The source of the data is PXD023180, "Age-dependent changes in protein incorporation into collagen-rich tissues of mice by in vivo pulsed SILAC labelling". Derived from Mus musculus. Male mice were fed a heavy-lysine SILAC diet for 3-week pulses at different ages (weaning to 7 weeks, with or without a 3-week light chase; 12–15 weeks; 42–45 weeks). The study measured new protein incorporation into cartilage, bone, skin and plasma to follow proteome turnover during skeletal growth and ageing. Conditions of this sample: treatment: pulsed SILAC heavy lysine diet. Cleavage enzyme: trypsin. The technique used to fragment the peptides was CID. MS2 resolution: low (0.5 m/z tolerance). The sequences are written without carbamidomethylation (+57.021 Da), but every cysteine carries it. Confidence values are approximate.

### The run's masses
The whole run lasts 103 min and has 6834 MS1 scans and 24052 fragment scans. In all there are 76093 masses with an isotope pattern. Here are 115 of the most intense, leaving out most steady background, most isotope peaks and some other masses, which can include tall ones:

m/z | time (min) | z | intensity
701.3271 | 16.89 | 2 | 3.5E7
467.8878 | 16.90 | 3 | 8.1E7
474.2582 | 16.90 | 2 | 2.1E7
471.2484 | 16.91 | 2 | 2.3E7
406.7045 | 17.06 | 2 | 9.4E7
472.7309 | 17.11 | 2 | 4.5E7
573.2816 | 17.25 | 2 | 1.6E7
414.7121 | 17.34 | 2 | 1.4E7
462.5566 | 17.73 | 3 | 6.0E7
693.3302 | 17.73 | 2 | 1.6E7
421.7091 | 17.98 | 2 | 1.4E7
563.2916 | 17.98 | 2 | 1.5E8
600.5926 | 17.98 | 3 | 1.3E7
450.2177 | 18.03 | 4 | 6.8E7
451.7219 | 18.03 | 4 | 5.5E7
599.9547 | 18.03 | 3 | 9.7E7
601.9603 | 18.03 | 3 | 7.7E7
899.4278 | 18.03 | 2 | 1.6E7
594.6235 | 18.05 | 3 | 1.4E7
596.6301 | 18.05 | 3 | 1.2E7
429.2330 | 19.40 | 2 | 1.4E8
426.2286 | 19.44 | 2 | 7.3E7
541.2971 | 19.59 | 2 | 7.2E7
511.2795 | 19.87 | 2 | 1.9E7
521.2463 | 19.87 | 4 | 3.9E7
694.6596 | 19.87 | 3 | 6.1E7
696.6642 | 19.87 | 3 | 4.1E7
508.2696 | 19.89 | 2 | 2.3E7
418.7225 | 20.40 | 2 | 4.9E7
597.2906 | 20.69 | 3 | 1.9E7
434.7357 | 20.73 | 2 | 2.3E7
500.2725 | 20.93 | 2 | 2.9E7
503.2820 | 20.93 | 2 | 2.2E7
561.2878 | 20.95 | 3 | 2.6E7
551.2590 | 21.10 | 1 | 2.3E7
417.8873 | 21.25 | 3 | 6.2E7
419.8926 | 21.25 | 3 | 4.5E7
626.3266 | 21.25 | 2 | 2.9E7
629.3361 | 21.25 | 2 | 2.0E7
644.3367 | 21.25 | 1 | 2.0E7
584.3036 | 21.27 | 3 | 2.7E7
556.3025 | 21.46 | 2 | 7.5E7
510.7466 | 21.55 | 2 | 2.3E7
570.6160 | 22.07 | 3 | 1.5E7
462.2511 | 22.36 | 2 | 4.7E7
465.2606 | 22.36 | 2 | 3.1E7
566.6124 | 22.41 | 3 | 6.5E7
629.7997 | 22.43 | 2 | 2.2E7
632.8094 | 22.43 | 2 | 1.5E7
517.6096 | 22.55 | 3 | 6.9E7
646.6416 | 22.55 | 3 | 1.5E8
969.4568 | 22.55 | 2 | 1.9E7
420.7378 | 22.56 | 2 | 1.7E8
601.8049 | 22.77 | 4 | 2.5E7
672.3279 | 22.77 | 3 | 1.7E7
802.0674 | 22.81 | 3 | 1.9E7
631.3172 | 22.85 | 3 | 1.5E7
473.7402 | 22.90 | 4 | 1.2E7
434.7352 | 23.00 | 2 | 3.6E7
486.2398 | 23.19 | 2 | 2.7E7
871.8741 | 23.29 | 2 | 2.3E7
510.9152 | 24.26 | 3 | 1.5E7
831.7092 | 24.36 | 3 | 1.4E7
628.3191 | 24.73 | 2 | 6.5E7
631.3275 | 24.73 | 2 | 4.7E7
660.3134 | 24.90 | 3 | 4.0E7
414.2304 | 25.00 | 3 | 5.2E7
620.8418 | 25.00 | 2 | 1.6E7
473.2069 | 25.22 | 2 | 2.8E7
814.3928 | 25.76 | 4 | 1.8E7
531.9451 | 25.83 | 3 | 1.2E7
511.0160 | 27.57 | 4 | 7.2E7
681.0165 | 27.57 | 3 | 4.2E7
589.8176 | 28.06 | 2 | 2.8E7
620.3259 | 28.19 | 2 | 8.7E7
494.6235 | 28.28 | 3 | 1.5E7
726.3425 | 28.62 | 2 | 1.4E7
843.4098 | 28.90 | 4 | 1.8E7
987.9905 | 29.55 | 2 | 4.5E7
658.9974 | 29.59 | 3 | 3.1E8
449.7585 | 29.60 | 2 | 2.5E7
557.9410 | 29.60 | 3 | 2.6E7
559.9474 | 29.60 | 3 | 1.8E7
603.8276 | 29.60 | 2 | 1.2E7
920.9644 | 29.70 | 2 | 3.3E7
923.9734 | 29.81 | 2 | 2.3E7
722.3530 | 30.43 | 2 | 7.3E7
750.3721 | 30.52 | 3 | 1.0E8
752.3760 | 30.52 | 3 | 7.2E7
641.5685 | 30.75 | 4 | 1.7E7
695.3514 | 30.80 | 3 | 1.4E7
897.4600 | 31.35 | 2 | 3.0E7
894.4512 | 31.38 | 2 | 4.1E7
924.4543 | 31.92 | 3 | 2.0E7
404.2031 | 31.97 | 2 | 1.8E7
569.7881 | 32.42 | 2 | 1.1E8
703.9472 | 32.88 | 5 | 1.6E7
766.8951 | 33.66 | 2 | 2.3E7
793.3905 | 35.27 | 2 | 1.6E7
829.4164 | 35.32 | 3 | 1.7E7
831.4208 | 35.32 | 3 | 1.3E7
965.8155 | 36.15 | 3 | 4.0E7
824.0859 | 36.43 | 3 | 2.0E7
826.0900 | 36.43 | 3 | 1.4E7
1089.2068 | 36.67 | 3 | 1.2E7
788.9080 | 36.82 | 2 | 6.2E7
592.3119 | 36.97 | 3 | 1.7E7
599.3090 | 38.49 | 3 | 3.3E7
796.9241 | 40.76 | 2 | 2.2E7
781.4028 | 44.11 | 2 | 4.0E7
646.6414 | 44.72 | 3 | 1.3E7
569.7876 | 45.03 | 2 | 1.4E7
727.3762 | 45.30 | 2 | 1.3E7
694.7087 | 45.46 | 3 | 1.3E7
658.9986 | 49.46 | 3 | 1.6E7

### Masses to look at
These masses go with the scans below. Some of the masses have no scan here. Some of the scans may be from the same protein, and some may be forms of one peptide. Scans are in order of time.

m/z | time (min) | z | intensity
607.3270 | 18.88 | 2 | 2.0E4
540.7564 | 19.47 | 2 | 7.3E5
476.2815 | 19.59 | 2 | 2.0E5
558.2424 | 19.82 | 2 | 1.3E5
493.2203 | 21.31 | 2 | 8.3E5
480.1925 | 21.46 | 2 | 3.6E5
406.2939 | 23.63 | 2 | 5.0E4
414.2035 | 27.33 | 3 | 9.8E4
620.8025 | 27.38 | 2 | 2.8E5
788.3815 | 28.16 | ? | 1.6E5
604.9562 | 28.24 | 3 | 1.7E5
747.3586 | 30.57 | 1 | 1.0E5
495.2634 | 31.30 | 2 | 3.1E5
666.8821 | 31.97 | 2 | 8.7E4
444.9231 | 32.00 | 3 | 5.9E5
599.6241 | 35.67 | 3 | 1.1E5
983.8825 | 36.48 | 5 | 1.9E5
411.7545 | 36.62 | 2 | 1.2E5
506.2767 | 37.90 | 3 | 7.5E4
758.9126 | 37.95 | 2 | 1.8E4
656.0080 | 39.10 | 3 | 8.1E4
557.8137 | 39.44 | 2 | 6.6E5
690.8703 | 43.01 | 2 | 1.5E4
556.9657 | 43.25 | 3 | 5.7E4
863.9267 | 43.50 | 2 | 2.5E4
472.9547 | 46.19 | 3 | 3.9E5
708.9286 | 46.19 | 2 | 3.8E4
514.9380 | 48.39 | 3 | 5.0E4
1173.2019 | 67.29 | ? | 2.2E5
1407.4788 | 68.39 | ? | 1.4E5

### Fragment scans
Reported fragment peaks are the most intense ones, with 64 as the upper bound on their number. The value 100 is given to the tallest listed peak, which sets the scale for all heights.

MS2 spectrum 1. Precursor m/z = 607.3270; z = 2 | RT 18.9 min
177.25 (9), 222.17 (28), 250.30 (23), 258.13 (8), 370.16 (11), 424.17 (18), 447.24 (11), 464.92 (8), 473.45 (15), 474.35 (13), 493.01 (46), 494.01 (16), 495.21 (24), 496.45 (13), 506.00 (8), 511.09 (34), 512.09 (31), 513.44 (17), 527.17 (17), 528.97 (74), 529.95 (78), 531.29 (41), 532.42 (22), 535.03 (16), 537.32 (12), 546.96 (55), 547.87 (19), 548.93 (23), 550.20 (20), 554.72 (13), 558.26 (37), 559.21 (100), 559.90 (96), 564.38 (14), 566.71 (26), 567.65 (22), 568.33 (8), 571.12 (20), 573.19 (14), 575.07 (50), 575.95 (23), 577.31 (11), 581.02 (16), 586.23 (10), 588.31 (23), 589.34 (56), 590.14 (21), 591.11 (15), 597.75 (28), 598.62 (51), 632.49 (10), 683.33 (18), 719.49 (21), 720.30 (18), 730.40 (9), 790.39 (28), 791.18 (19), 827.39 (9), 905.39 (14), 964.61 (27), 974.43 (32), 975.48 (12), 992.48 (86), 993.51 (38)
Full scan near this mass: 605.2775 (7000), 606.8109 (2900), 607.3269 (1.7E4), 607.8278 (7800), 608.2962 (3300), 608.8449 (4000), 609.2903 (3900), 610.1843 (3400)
Labelled peaks: 250.30 [y2+ +PK(+6.02)] | 531.29 [y5+ +PPS] | 632.49 [y6+ +T] | 719.49 [y7+ +S] | 790.39 [y8+ +A] | 905.39 [y9+ +D] | 992.48 [y10+ +S] | 222.17 [b2+ +SK(+6.02)] | 424.17 [b4+ +SD] | 495.21 [b5+ +A] | 683.33 [b7+ +ST] | 598.62 [precursor-H2O++] | 993.51 [y10+ 13C]
Match: SK(+6.02)SDASTPPSPK(+6.02), confident

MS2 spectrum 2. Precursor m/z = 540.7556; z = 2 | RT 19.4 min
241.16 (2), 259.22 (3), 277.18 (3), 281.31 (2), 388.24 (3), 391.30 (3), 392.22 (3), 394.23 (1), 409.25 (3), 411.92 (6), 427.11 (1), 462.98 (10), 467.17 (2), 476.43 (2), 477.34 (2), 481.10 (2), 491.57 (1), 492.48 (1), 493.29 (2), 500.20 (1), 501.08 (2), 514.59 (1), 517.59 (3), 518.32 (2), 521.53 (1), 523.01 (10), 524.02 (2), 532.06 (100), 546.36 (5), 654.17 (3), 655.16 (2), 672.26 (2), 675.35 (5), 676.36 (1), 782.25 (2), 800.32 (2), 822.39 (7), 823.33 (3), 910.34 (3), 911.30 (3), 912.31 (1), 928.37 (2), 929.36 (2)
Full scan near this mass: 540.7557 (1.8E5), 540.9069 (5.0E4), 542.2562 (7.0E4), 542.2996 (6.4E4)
Labelled peaks: 409.25 [y3+ +QQK(+6.02)] | 546.36 [y4+ +H] | 675.35 [y5+ +E] | 822.39 [y6+ +F] | 411.92 [y6++] | 259.22 [b2+ +EE] | 672.26 [b5+ +FEH] | 800.32 [b6+ +Q] | 391.30 [y3-H2O+] | 241.16 [b2-H2O+] | 388.24 [b3-H2O+] | 654.17 [b5-H2O+] | 910.34 [b7-H2O+] | 911.30 [b7-NH3+] | 532.06 [precursor-H2O++] | 655.16 [b5-H2O+ 13C] | 676.36 [y5+ 13C] | 823.33 [y6+ 13C] | 912.31 [b7-NH3+ 13C]
Match: EEFEHQQK(+6.02), confident

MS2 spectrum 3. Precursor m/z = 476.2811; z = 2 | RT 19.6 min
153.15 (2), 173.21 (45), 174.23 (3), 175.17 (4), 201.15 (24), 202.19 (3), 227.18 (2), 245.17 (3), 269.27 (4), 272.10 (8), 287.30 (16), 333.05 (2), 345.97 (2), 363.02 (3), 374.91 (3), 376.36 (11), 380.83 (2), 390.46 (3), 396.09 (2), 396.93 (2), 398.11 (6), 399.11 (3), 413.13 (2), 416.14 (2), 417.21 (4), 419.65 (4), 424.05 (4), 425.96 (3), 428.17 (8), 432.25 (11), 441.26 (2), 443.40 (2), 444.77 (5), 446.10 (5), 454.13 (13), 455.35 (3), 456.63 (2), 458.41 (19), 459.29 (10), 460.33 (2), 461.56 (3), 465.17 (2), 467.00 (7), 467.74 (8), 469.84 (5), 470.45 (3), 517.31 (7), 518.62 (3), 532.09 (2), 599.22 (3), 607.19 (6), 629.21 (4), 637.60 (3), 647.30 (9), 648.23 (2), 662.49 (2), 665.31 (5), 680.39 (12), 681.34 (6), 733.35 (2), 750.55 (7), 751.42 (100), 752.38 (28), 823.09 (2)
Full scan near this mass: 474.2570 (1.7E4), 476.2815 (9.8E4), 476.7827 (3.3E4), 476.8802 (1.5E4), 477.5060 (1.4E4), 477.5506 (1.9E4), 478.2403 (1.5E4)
Labelled peaks: 153.15 [y1+ +K(+6.02)] | 287.30 [y2+ +K(+6.02)] | 517.31 [y4+ +TE] | 680.39 [y5+ +Y] | 751.42 [y6+ +A] | 376.36 [y6++] | 201.15 [b2+ +TV] | 272.10 [b3+ +A] | 665.31 [b6+ +YTE] | 269.27 [y2-H2O+] | 417.21 [b4-H2O+] | 647.30 [b6-H2O+] | 173.21 [a2+] | 648.23 [b6-H2O+ 13C] | 681.34 [y5+ 13C] | 752.38 [y6+ 13C]
Match: TVAYTEK(+6.02)K(+6.02), confident

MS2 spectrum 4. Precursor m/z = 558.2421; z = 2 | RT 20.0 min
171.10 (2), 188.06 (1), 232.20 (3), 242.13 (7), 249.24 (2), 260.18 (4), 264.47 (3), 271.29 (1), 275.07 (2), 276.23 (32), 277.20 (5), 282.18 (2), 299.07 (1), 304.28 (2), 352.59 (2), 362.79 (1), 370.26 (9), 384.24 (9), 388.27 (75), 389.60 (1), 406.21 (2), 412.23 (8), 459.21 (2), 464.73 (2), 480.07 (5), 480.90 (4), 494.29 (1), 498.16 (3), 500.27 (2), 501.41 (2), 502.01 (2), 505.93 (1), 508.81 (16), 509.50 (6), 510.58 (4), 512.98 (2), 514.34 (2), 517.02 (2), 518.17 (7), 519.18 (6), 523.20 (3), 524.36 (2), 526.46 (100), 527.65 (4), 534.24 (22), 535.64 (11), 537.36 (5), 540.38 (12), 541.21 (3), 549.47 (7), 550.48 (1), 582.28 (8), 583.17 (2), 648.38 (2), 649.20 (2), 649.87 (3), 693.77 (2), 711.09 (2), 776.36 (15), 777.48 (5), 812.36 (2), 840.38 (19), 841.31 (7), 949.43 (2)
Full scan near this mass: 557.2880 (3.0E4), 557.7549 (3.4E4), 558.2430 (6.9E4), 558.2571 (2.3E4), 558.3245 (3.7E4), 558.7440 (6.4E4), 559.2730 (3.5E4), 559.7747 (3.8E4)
Labelled peaks: 534.24 [y4+] | 304.28 [b2+ +RM(+15.99)] | 582.28 [b4+ +YD] | 840.38 [b6+ +EE] | 388.27 [y3-NH3+] | 276.23 [y2+ or a2+] | 549.47 [precursor-H2O++] | 583.17 [b4+ 13C] | 841.31 [b6+ 13C]
Match: RM(+15.99)YDEETR, confident

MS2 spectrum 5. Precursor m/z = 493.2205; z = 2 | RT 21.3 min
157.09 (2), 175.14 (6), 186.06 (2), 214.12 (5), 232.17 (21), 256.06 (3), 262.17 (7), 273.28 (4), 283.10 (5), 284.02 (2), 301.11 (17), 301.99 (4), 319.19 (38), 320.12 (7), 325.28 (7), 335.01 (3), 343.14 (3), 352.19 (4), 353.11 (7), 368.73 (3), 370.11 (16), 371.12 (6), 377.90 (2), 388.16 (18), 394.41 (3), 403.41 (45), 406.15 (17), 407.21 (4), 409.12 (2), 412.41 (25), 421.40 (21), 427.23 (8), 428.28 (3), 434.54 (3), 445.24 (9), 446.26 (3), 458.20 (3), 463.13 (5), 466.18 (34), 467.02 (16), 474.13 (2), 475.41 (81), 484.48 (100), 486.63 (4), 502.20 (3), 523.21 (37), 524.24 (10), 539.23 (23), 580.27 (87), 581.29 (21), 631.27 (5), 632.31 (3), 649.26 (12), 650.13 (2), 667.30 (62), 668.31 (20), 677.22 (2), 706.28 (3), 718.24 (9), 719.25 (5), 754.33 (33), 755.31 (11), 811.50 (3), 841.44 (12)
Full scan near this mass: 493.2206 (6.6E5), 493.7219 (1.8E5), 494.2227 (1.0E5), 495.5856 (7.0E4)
Labelled peaks: 175.14 [y1+ +R] | 262.17 [y2+ +S] | 319.19 [y3+ +G] | 466.18 [y4+ +F] | 523.21 [y5+ +G] | 580.27 [y6+ +G] | 667.30 [y7+ +S] | 754.33 [y8+ +S] | 841.44 [y9+ +S] | 421.40 [y9++] | 232.17 [b3+ +SGS] | 406.15 [b5+ +SS] | 463.13 [b6+ +G] | 157.09 [y1-H2O+] | 412.41 [y9-H2O++] | 214.12 [b3-H2O+] | 388.16 [b5-H2O+] | 445.24 [b6-H2O+] | 502.20 [b7-H2O+] | 706.28 [b9-H2O+] | 301.11 [b4-H2O+ or y3-H2O+] | 649.26 [b8-H2O+ or y7-H2O+] | 484.48 [precursor-H2O++] | 407.21 [b5+ 13C] | 446.26 [b6-H2O+ 13C] | 524.24 [y5+ 13C] | 581.29 [y6+ 13C] | 668.31 [y7+ 13C] | 755.31 [y8+ 13C]
Match: SGSSSGGFGSR, confident

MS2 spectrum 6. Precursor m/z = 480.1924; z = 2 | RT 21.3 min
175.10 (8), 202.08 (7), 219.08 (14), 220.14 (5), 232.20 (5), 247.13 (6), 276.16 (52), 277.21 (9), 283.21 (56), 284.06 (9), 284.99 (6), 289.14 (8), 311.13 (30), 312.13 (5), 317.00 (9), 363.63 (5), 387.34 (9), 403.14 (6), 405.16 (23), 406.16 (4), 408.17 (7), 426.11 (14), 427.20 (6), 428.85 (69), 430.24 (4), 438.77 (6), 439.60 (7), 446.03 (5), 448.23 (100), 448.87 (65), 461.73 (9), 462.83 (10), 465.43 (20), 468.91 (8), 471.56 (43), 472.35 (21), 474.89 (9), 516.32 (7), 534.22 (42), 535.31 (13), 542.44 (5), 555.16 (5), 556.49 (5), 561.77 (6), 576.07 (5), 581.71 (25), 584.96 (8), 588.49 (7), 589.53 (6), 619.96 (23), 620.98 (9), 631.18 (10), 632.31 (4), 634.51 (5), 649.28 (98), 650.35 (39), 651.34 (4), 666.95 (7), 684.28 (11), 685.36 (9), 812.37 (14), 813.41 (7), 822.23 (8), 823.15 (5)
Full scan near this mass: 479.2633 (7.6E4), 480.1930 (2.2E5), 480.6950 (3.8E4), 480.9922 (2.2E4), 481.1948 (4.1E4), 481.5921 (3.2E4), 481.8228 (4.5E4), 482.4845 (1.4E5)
Compared with scan 4, this peptide measures about 156.10 Da lighter. The peaks in common include scan 4's y4+. Shifted by that mass: that scan's b4+ to 426.11 (b3+ here), b6+ to 684.28 (b5+ here).
Labelled peaks: 175.10 [y1+ +R] | 276.16 [y2+ +T] | 405.16 [y3+ +E] | 534.22 [y4+ +E] | 649.28 [y5+ +D] | 812.37 [y6+ +Y] | 311.13 [b2+ +M(+15.99)Y] | 426.11 [b3+ +D] | 555.16 [b4+ +E] | 684.28 [b5+ +E] | 516.32 [y4-H2O+] | 408.17 [b3-H2O+] | 283.21 [a2+] | 471.56 [precursor-H2O++] | 406.16 [y3+ 13C] | 535.31 [y4+ 13C] | 650.35 [y5+ 13C] | 813.41 [y6+ 13C]
Match: M(+15.99)YDEETR, confident

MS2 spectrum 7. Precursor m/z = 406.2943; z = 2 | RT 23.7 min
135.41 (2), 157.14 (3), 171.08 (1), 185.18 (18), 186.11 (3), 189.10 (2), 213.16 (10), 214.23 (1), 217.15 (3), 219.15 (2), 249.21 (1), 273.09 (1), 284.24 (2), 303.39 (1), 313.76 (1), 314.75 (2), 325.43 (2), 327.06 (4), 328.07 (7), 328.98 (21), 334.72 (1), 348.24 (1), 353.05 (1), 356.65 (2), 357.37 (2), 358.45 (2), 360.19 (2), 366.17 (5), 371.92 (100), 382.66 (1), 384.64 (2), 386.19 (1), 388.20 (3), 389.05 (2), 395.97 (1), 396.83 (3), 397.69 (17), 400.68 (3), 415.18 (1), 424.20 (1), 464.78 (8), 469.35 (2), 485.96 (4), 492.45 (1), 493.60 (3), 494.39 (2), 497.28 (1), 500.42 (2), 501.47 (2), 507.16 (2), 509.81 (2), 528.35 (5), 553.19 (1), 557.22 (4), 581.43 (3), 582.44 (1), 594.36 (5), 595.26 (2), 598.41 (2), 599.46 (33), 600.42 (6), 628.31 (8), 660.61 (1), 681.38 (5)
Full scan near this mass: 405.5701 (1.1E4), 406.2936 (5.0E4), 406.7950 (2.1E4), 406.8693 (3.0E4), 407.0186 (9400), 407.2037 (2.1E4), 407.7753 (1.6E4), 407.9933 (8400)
Labelled peaks: 528.35 [y5+] | 599.46 [y6+ +A] | 213.16 [b2+ +VI] | 284.24 [b3+ +A] | 581.43 [y6-H2O+] | 185.18 [a2+] | 600.42 [y6+ 13C]
Match: VIALK(+6.02)AGK(+6.02), fairly confident

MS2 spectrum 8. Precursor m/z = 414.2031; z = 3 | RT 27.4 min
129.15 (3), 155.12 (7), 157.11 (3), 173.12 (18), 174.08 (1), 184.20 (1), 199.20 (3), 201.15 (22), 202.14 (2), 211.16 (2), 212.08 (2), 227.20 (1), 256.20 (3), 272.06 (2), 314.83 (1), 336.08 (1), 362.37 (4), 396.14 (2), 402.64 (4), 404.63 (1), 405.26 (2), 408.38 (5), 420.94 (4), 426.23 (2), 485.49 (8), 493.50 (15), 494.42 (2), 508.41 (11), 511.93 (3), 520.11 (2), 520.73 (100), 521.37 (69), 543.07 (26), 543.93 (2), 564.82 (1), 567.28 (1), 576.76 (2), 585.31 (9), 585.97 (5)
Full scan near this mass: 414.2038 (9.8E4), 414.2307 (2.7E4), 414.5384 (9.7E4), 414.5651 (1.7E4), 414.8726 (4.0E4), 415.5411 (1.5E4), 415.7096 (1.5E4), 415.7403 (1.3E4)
Labelled peaks: 420.94 [y6++] | 485.49 [y7++ +E] | 520.73 [y8++ +A] | 585.31 [y9++ +E] | 201.15 [b2+ +AE] | 129.15 [y1-H2O+] | 173.12 [a2+] | 408.38 [precursor-H2O+++]
Match: AEAESWYRTK, confident

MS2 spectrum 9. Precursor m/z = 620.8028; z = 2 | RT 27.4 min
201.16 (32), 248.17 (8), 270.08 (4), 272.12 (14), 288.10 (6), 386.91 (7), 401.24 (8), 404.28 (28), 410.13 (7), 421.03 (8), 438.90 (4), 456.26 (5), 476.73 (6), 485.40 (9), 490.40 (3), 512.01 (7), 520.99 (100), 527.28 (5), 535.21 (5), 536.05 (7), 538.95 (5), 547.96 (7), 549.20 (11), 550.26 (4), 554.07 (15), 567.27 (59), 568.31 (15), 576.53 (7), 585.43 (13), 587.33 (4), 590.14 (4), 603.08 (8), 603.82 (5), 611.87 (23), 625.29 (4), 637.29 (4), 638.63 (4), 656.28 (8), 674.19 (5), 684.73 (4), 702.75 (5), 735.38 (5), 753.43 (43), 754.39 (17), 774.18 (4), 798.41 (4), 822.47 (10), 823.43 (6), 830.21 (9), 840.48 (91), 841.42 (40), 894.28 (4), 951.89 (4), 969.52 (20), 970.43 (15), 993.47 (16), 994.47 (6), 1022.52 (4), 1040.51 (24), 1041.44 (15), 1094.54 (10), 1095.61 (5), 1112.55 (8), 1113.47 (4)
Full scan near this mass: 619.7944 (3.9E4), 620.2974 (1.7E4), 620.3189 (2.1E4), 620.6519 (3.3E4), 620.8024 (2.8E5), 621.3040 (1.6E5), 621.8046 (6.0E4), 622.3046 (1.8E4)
Same neutral mass as scan 8, in a different charge state and at about the same time. The peaks in common include scan 8's b2+, y7++, y8++ and y9++.
Labelled peaks: 248.17 [y2+ +TK] | 404.28 [y3+ +R] | 567.27 [y4+ +Y] | 753.43 [y5+ +W] | 840.48 [y6+ +S] | 969.52 [y7+ +E] | 485.40 [y7++] | 1040.51 [y8+ +A] | 520.99 [y8++] | 585.43 [y9++ +E] | 201.16 [b2+ +AE] | 272.12 [b3+ +A] | 401.24 [b4+ +E] | 674.19 [b6+ +SW] | 993.47 [b8+ +YR] | 1094.54 [b9+ +T] | 735.38 [y5-H2O+] | 822.47 [y6-H2O+] | 1022.52 [y8-H2O+] | 656.28 [b6-H2O+] | 611.87 [precursor-H2O++] | 568.31 [y4+ 13C] | 754.39 [y5+ 13C] | 841.42 [y6+ 13C] | 970.43 [y7+ 13C] | 994.47 [b8+ 13C] | 1041.44 [y8+ 13C] | 1095.61 [b9+ 13C]
Match: AEAESWYRTK, confident

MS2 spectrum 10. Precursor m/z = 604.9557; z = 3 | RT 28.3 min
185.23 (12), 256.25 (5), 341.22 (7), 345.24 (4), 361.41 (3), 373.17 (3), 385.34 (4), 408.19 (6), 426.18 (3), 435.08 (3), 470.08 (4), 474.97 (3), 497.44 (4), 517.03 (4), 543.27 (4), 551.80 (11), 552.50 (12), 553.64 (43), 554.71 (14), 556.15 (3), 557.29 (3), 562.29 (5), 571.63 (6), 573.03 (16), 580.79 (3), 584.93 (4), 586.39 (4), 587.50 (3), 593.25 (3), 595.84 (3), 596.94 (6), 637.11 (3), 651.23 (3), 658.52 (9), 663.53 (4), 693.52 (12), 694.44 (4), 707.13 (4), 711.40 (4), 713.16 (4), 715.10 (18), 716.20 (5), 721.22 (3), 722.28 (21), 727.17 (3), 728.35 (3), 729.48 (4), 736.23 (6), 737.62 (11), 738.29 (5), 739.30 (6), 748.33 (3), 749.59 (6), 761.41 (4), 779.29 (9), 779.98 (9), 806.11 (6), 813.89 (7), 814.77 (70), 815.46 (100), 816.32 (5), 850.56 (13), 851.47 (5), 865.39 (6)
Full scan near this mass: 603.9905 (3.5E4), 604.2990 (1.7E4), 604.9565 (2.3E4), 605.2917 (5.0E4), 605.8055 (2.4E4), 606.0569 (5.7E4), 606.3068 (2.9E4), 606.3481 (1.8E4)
Labelled peaks: 373.17 [y3+ +GYK(+6.02)] | 736.23 [y6+ +SM(+15.99)E] | 865.39 [y7+ +E] | 497.44 [y8++ +Q] | 658.52 [y11++ +NHA] | 715.10 [y12++ +L] | 779.29 [y13++ +E] | 814.77 [y14++ +A] | 850.56 [y15++ +A] | 185.23 [b2+ +LA] | 256.25 [b3+ +A] | 385.34 [b4+ +E]
Match: LAAELNHAQESM(+15.99)EGYK(+6.02), confident

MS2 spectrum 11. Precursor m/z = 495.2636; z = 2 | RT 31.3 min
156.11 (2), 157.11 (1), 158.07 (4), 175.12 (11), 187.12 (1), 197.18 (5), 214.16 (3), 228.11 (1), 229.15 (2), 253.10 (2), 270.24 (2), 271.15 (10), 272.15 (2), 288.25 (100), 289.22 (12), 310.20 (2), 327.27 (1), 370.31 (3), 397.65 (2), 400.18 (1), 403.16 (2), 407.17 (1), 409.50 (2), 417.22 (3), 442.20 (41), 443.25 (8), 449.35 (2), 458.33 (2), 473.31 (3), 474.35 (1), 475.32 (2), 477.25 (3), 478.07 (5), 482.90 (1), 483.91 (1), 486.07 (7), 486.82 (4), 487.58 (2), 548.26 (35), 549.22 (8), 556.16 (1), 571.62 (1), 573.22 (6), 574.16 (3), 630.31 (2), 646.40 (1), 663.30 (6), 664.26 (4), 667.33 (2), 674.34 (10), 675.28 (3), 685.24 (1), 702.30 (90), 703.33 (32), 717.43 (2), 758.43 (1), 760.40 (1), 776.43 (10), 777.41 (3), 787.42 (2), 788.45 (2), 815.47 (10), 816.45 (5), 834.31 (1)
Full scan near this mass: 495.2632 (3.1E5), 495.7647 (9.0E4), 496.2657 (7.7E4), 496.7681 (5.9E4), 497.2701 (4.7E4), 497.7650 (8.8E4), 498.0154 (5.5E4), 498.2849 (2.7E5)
Labelled peaks: 175.12 [y1+ +R] | 288.25 [y2+ +L] | 417.22 [y3+ +E] | 548.26 [y4+ +M] | 663.30 [y5+ +D] | 776.43 [y6+ +L] | 214.16 [b2+ +GR] | 442.20 [b4+ +LD] | 573.22 [b5+ +M] | 702.30 [b6+ +E] | 815.47 [b7+ +L] | 158.07 [y1-NH3+] | 271.15 [y2-NH3+] | 197.18 [b2-NH3+] | 674.34 [a6+] | 787.42 [a7+] | 443.25 [b4+ 13C] | 549.22 [y4+ 13C] | 574.16 [b5+ 13C] | 703.33 [b6+ 13C] | 777.41 [y6+ 13C] | 816.45 [b7+ 13C]
Match: GRLDMELR, confident

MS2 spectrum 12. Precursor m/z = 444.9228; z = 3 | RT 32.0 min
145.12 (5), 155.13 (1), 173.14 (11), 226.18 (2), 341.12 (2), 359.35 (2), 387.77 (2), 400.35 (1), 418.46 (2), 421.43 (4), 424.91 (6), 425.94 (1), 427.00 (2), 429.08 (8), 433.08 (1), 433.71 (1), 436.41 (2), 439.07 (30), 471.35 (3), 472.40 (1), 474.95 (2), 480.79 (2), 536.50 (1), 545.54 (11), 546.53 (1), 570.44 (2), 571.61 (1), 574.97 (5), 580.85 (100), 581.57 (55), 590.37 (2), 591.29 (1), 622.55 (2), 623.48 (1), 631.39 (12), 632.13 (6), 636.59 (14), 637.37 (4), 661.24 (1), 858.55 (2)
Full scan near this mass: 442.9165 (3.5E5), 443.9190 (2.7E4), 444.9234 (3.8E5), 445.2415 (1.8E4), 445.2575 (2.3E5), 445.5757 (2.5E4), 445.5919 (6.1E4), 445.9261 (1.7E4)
Labelled peaks: 471.35 [y4+] | 570.44 [y5+ +V] | 480.79 [y8++ +NEF] | 545.54 [y9++ +E] | 580.85 [y10++ +A] | 631.39 [y11++ +T] | 421.43 [y11+++] | 173.14 [b2+ +AT] | 226.18 [b3-H2O+] | 145.12 [a2+] | 439.07 [precursor-H2O+++] | 472.40 [y4+ 13C]
Match: ATAENEFVALK(+6.02)K(+6.02), confident

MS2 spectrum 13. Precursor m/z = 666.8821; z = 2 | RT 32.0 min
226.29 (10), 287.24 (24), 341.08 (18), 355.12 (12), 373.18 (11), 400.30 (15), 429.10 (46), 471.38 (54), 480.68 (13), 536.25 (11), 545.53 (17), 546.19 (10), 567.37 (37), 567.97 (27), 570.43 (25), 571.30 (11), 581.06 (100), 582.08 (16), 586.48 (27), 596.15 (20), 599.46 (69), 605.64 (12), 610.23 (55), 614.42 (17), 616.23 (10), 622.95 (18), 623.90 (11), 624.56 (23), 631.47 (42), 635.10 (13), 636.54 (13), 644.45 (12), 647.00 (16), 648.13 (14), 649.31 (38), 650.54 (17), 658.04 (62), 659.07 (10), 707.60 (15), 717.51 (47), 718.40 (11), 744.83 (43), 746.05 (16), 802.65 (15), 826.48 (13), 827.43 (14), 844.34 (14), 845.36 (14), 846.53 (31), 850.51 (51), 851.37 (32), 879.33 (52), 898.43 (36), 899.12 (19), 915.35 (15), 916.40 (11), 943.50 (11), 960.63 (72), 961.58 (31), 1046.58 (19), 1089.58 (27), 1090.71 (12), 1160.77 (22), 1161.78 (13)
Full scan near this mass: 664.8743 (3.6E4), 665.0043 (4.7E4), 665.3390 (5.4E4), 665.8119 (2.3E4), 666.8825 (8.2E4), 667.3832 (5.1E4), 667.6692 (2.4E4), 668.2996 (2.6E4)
The same neutral mass as scan 12, in a different charge state and at about the same time. Shared peaks include scan 12's y4+, y5+, y9++, y10++ and y11++.
Labelled peaks: 287.24 [y2+ +K(+6.02)K(+6.02)] | 400.30 [y3+ +L] | 471.38 [y4+ +A] | 570.43 [y5+ +V] | 717.51 [y6+ +F] | 846.53 [y7+ +E] | 960.63 [y8+ +N] | 1089.58 [y9+ +E] | 545.53 [y9++] | 1160.77 [y10+ +A] | 581.06 [y10++] | 631.47 [y11++ +T] | 373.18 [b4+] | 616.23 [b6+ +NE] | 1046.58 [b10+] | 355.12 [b4-H2O+] | 844.34 [b8-H2O+] | 915.35 [b9-H2O+] | 658.04 [precursor-H2O++] | 571.30 [y5+ 13C] | 718.40 [y6+ 13C] | 961.58 [y8+ 13C] | 1090.71 [y9+ 13C] | 1161.78 [y10+ 13C]
Match: ATAENEFVALK(+6.02)K(+6.02), confident

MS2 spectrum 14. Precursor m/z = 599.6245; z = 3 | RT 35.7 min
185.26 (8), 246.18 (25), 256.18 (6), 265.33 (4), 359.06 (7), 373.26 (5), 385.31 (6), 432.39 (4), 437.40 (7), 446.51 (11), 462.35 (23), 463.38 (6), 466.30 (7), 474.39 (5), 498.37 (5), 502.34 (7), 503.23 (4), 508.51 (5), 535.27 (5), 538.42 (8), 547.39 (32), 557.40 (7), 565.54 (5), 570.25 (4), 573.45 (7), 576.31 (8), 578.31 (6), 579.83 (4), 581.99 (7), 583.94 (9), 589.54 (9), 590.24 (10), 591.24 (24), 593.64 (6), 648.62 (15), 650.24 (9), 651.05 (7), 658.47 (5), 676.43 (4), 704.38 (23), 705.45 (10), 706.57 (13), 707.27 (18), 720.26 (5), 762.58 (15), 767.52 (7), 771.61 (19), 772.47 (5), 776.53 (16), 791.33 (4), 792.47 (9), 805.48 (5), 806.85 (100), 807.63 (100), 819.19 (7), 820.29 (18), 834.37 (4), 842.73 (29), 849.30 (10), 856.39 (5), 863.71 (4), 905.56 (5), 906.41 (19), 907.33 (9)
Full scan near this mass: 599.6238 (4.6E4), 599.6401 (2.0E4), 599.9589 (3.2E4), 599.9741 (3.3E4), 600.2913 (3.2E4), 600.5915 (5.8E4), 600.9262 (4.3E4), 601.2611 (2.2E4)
Compared with scan 10, the neutral mass is about 15.99 Da lighter. The peaks in common include that scan's b2+, b3+, b4+ and y3+. Moved by the same mass, divided by the ion's charge: scan 10's y6+ to 720.26, y7+ to 849.30, y11++ to 650.24, y12++ to 707.27, y13++ to 771.61.
Labelled peaks: 373.26 [y3+ +GYK(+6.02)] | 502.34 [y4+ +E] | 720.26 [y6+ +SM] | 849.30 [y7+ +E] | 650.24 [y11++] | 707.27 [y12++ +L] | 771.61 [y13++ +E] | 806.85 [y14++ +A] | 538.42 [y14+++] | 842.73 [y15++ +A] | 185.26 [b2+ +LA] | 256.18 [b3+ +A] | 385.31 [b4+ +E] | 498.37 [b5+ +L] | 820.29 [b8+ +NHA] | 648.62 [b12++] | 762.58 [y13-H2O++]
Match: LAAELNHAQESMEGYK(+6.02), confident

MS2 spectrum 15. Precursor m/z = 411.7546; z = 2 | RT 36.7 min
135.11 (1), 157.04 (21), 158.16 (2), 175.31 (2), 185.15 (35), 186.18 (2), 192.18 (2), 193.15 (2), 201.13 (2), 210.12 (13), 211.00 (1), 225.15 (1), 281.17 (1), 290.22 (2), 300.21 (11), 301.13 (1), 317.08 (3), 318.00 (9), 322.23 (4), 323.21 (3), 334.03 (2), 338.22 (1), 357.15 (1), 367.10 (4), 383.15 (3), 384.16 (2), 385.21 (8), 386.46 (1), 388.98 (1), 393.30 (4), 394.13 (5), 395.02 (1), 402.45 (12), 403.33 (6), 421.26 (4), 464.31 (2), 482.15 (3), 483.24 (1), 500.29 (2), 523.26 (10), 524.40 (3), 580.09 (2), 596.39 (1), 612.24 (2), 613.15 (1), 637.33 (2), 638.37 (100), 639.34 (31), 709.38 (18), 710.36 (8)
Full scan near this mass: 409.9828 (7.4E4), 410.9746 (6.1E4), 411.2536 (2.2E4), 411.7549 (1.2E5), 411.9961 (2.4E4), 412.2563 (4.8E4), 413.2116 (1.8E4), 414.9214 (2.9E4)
Labelled peaks: 210.12 [y2+ +GK(+6.02)] | 323.21 [y3+ +L] | 523.26 [y5+ +IS] | 638.37 [y6+ +D] | 709.38 [y7+ +A] | 185.15 [b2+ +LA] | 300.21 [b3+ +D] | 193.15 [y2-NH3+] | 393.30 [y4-NH3+] | 482.15 [b5-H2O+] | 157.04 [a2+] | 385.21 [a4+] | 402.45 [precursor-H2O++] | 483.24 [b5-H2O+ 13C] | 524.40 [y5+ 13C] | 639.34 [y6+ 13C] | 710.36 [y7+ 13C]
Match: LADISLGK(+6.02), confident

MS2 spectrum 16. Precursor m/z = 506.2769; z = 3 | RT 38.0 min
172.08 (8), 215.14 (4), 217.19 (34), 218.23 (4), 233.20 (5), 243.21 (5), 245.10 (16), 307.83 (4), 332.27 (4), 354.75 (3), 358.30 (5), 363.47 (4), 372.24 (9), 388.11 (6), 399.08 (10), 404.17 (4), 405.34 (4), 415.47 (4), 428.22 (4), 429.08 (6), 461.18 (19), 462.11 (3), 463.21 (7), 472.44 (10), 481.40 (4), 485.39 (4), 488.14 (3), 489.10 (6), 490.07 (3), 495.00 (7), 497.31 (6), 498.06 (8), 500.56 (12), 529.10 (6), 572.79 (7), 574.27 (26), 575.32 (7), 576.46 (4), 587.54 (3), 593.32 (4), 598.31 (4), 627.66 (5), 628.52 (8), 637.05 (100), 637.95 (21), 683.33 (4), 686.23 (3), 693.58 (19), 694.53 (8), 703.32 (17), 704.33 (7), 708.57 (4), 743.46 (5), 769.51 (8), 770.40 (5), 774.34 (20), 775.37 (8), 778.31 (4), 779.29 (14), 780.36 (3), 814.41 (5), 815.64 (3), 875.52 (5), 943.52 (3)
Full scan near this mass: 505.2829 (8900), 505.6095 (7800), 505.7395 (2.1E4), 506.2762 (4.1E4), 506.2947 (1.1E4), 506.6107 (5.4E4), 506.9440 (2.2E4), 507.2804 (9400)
Labelled peaks: 332.27 [y3+ +NAK] | 461.18 [y4+ +E] | 574.27 [y5+ +I] | 703.32 [y6+ +E] | 774.34 [y7+ +A] | 875.52 [y8+ +T] | 572.79 [y10++ +RL] | 637.05 [y11++ +Q] | 693.58 [y12++ +I] | 245.10 [b2+ +MI] | 743.46 [b6+] | 372.24 [b6++] | 814.41 [b7+ +A] | 943.52 [b8+ +E] | 472.44 [b8++] | 593.32 [b10++ +IE] | 217.19 [a2+] | 500.56 [precursor-H2O+++] | 462.11 [y4+ 13C] | 575.32 [y5+ 13C] | 704.33 [y6+ 13C] | 775.37 [y7+ 13C]
Match: MIQRLTAEIENAK, confident

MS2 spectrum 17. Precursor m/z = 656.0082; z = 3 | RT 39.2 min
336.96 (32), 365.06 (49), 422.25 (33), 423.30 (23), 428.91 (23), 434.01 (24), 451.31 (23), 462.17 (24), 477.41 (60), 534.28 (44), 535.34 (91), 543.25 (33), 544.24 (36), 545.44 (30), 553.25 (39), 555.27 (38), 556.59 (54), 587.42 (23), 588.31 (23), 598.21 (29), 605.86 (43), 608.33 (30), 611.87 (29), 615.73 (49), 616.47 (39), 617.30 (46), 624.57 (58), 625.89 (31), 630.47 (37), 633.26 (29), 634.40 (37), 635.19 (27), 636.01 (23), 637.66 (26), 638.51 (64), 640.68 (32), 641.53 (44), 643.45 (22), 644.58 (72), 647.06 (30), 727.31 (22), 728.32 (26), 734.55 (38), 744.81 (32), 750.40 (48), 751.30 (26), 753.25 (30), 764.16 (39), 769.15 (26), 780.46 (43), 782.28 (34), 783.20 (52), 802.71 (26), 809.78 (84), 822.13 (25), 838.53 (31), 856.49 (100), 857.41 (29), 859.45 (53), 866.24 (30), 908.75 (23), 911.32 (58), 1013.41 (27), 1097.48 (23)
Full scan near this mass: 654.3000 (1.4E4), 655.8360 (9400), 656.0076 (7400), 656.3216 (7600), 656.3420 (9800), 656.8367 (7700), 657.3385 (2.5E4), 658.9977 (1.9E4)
Labelled peaks: -
Match: unknown

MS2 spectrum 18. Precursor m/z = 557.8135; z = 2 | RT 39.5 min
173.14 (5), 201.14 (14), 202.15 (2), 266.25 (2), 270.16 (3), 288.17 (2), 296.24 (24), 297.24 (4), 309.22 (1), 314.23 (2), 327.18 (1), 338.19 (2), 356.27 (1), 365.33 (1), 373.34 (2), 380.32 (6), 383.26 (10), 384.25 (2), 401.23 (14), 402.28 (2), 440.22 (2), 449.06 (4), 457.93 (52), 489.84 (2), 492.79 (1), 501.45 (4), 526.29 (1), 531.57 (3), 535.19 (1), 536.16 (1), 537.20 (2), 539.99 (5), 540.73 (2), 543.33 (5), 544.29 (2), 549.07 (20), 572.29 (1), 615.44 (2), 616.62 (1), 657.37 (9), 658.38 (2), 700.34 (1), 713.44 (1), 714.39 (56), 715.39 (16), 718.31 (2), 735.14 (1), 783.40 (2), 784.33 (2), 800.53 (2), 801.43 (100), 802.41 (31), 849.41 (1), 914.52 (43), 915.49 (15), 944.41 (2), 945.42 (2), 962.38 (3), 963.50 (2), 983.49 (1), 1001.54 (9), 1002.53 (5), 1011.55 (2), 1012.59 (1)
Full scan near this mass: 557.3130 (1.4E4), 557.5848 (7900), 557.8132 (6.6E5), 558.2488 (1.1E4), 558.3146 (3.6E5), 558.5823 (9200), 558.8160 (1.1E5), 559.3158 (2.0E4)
Labelled peaks: 266.25 [y2+ +LK(+6.02)] | 380.32 [y3+ +N] | 543.33 [y4+ +Y] | 657.37 [y5+ +N] | 714.39 [y6+ +G] | 801.43 [y7+ +S] | 914.52 [y8+ +I] | 457.93 [y8++] | 1001.54 [y9+ +S] | 501.45 [y9++] | 201.14 [b2+ +LS] | 314.23 [b3+ +I] | 401.23 [b4+ +S] | 962.38 [b9+] | 783.40 [y7-H2O+] | 296.24 [b3-H2O+] | 383.26 [b4-H2O+] | 440.22 [b5-H2O+] | 945.42 [b9-NH3+] | 173.14 [a2+] | 549.07 [precursor-H2O++] | 384.25 [b4-H2O+ 13C] | 402.28 [b4+ 13C] | 544.29 [y4+ 13C] | 658.38 [y5+ 13C] | 715.39 [y6+ 13C] | 802.41 [y7+ 13C] | 915.49 [y8+ 13C] | 963.50 [b9+ 13C] | 1002.53 [y9+ 13C]
Match: LSISGNYNLK(+6.02), confident

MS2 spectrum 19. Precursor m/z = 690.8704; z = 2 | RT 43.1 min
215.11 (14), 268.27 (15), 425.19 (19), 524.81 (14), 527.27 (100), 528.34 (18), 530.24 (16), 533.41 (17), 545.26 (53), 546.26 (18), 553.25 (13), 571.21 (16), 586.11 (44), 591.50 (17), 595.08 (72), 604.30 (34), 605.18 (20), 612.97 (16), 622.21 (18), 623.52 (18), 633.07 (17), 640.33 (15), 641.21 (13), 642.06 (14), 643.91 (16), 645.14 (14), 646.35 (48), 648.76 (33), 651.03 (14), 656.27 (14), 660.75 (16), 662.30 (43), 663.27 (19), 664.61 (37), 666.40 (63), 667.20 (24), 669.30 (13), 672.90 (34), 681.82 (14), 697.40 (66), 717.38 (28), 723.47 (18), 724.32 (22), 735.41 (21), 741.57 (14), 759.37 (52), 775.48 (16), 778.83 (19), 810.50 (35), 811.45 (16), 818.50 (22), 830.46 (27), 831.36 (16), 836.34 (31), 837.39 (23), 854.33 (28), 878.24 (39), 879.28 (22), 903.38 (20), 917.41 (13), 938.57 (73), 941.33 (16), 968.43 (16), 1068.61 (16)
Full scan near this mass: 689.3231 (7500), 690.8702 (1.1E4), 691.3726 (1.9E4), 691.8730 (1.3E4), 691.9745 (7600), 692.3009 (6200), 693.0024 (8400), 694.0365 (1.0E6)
Labelled peaks: 527.27 [y5+] | 640.33 [y6+ +L] | 697.40 [y7+ +G] | 810.50 [y8+ +L] | 938.57 [y9+ +Q] | 571.21 [b5+] | 854.33 [b8+ +LGL] | 425.19 [b4-H2O+] | 553.25 [b5-H2O+] | 666.40 [b6-H2O+] | 723.47 [b7-H2O+] | 724.32 [b7-NH3+] | 215.11 [a2+] | 681.82 [precursor-H2O++] | 528.34 [y5+ 13C] | 667.20 [b6-H2O+ 13C] | 811.45 [y8+ 13C]
Match: ELAEQLGLSTGEK(+6.02), confident

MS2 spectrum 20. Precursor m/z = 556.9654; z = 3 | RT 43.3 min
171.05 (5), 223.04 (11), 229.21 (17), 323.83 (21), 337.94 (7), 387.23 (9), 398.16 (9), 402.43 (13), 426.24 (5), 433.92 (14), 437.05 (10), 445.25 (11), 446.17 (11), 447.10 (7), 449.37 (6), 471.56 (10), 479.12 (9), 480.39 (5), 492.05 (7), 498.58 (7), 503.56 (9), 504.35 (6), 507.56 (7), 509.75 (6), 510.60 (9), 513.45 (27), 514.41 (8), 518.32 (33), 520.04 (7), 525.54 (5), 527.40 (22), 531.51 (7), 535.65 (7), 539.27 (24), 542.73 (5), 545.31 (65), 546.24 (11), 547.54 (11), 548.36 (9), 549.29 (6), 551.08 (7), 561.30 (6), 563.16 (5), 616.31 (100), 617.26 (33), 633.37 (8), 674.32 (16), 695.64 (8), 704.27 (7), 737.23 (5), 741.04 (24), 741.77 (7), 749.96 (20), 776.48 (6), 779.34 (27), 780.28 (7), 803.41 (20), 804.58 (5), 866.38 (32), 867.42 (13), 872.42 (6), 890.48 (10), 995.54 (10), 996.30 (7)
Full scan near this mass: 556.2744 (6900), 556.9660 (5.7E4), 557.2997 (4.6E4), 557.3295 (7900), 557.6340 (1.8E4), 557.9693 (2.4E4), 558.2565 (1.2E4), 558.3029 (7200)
Labelled peaks: 398.16 [y3+ +NMK(+6.02)] | 545.31 [y4+ +F] | 616.31 [y5+ +A] | 779.34 [y6+ +Y] | 866.38 [y7+ +S] | 433.92 [y7++] | 995.54 [y8+ +E] | 171.05 [b2+ +VA] | 561.30 [b6+] | 674.32 [b7+ +L] | 803.41 [b8+ +E] | 402.43 [b8++] | 890.48 [b9+ +S] | 527.40 [b10++ +Y] | 741.04 [y13-H2O++] | 872.42 [b9-H2O+] | 518.32 [b10-H2O++] | 749.96 [y13++ or b14-H2O++] | 546.24 [y4+ 13C] | 617.26 [y5+ 13C] | 780.28 [y6+ 13C] | 804.58 [b8+ 13C] | 867.42 [y7+ 13C]
Match: VAAK(+6.02)NALESYAFNMK(+6.02), confident

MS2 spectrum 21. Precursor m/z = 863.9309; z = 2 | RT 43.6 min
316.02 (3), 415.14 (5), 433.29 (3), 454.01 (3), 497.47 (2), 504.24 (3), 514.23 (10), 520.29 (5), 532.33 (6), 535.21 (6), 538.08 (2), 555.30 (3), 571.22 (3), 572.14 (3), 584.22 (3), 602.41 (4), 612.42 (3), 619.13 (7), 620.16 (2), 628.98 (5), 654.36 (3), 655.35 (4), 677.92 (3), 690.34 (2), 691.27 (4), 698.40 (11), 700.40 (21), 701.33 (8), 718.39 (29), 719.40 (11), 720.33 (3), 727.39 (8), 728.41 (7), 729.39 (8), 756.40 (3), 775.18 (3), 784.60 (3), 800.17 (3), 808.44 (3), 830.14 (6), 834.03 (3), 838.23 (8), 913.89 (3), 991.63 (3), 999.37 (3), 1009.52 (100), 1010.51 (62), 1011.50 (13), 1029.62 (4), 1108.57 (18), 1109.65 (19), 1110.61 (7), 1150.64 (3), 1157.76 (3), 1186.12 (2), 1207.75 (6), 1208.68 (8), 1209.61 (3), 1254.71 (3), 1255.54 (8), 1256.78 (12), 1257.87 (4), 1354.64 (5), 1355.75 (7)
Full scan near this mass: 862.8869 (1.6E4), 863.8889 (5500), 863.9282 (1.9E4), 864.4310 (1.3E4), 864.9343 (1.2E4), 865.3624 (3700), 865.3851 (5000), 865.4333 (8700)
Labelled peaks: 698.40 [y6+] | 1009.52 [y9+ +PTL] | 1108.57 [y10+ +V] | 1207.75 [y11+ +V] | 1354.64 [y12+ +M(+15.99)] | 677.92 [y12++] | 727.39 [y13++ +V] | 520.29 [b5+] | 718.39 [b7+ +VV] | 1029.62 [b10+ +PTL] | 700.40 [b7-H2O+] | 690.34 [a7+] | 719.40 [b7+ 13C] | 1010.51 [y9+ 13C]
Match: GESVM(+15.99)VVPTLSEEEAK(+6.02), fairly confident

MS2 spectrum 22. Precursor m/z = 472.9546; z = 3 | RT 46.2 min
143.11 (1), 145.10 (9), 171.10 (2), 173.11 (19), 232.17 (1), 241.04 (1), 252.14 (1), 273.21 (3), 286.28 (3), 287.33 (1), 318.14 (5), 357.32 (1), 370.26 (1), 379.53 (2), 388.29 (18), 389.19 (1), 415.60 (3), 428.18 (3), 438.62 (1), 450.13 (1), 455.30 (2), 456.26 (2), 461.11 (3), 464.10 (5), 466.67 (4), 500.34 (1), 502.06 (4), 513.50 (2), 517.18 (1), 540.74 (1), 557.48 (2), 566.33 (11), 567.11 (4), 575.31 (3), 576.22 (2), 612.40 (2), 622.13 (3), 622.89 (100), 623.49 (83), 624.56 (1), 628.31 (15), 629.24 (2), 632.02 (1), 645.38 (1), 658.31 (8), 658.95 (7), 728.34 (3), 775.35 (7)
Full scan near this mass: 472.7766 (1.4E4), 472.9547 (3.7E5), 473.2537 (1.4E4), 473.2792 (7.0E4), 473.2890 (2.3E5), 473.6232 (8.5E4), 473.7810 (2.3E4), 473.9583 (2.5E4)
Labelled peaks: 513.50 [y4+] | 502.06 [y8++] | 622.89 [y10++ +LE] | 173.11 [b2+ +TA] | 286.28 [b3+ +L] | 658.31 [b6+ +ENE] | 145.10 [a2+]
Match: TALENEFVLLK(+6.02)K(+6.02), confident

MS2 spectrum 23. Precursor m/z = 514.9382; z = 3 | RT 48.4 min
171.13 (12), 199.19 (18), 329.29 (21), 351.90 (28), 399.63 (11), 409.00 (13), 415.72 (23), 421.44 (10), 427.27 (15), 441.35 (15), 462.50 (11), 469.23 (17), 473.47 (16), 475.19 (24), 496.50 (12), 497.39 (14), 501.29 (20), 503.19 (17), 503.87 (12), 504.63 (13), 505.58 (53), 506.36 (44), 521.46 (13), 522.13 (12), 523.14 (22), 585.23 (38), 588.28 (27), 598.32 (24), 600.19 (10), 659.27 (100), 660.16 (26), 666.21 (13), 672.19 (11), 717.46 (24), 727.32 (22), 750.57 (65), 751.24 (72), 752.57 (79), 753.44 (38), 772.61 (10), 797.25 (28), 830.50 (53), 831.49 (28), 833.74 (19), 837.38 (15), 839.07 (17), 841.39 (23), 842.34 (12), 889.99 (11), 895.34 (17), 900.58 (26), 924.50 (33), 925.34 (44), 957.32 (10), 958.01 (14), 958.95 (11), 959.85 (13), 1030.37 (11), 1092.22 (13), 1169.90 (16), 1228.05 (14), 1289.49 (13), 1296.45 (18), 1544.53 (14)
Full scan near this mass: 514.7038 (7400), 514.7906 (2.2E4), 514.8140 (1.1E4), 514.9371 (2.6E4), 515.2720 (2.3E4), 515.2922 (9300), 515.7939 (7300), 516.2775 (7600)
Labelled peaks: 469.23 [y4+] | 598.32 [y5+ +E] | 727.32 [y6+ +E] | 841.39 [y7+ +N] | 421.44 [y7++] | 351.90 [b7++] | 409.00 [b8++ +N] | 473.47 [b9++ +E] | 329.29 [b3-H2O+] | 501.29 [b5-NH3+] | 842.34 [y7+ 13C]
Match: K(+6.02)VLGNPSNEEMNAK(+6.02), tentative

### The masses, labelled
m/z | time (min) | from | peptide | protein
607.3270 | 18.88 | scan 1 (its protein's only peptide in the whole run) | SK(+6.02)SDASTPPSPK(+6.02) | Canx (rests on one peptide)
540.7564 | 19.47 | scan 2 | EEFEHQQK(+6.02) | Hspa8
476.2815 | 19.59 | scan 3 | TVAYTEK(+6.02)K(+6.02) | Pdia3
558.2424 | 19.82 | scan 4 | RM(+15.99)YDEETR | Krt81 (or a close relative)
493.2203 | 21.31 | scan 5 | SGSSSGGFGSR | Krt79 (or a close relative)
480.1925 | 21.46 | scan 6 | M(+15.99)YDEETR | Krt81 (or a close relative)
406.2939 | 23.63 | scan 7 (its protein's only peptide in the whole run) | VIALK(+6.02)AGK(+6.02) | Cltc (rests on one peptide)
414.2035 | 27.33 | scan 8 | AEAESWYRTK | Krt81 (or a close relative)
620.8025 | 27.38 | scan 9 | AEAESWYRTK | Krt81 (or a close relative)
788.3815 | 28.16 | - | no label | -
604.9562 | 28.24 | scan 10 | LAAELNHAQESM(+15.99)EGYK(+6.02) | Krt81 (or a close relative)
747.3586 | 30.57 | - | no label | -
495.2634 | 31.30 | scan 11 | GRLDMELR | Krt79 (or a close relative)
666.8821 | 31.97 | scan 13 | ATAENEFVALK(+6.02)K(+6.02) | Krt81 (or a close relative)
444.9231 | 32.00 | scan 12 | ATAENEFVALK(+6.02)K(+6.02) | Krt81 (or a close relative)
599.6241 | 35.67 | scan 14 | LAAELNHAQESMEGYK(+6.02) | Krt81 (or a close relative)
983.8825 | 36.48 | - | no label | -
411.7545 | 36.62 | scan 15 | LADISLGK(+6.02) | Dsg1a (or a close relative)
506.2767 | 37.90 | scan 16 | MIQRLTAEIENAK | Krt81 (or a close relative)
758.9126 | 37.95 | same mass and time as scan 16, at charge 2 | MIQRLTAEIENAK | Krt81 (or a close relative)
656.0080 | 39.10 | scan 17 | no label | -
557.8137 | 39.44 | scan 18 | LSISGNYNLK(+6.02) | Serpina1d
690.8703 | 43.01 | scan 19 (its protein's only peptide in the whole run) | ELAEQLGLSTGEK(+6.02) | Eif3g (rests on one peptide)
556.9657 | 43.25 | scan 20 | VAAK(+6.02)NALESYAFNMK(+6.02) | Hspa1a (or a close relative)
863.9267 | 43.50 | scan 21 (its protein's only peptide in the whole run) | GESVM(+15.99)VVPTLSEEEAK(+6.02) | Prdx6 (rests on one peptide)
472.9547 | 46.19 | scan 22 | TALENEFVLLK(+6.02)K(+6.02) | Krt79 (or a close relative)
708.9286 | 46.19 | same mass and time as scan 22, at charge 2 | TALENEFVLLK(+6.02)K(+6.02) | Krt79 (or a close relative)
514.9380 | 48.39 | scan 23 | K(+6.02)VLGNPSNEEMNAK(+6.02) (only a guess) | Myl1, if the peptide is right
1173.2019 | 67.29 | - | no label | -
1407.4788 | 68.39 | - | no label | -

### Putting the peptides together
- Scans 4, 6, 8, 9, 10, 12, 13, 14 and 16: 6 peptides of Keratin, type II cuticular Hb1 (Krt81, Q9ERE2). These scans cover residues 176-191, 202-213, 241-248, 291-300 and 328-340 of its 481 residues. Each could also come from a close relative.
- Scans 5, 11 and 22: 3 peptides of Keratin, type II cytoskeletal 79 (Krt79, Q8VED5). These scans cover residues 50-60, 210-217 and 238-249 of its 531 residues.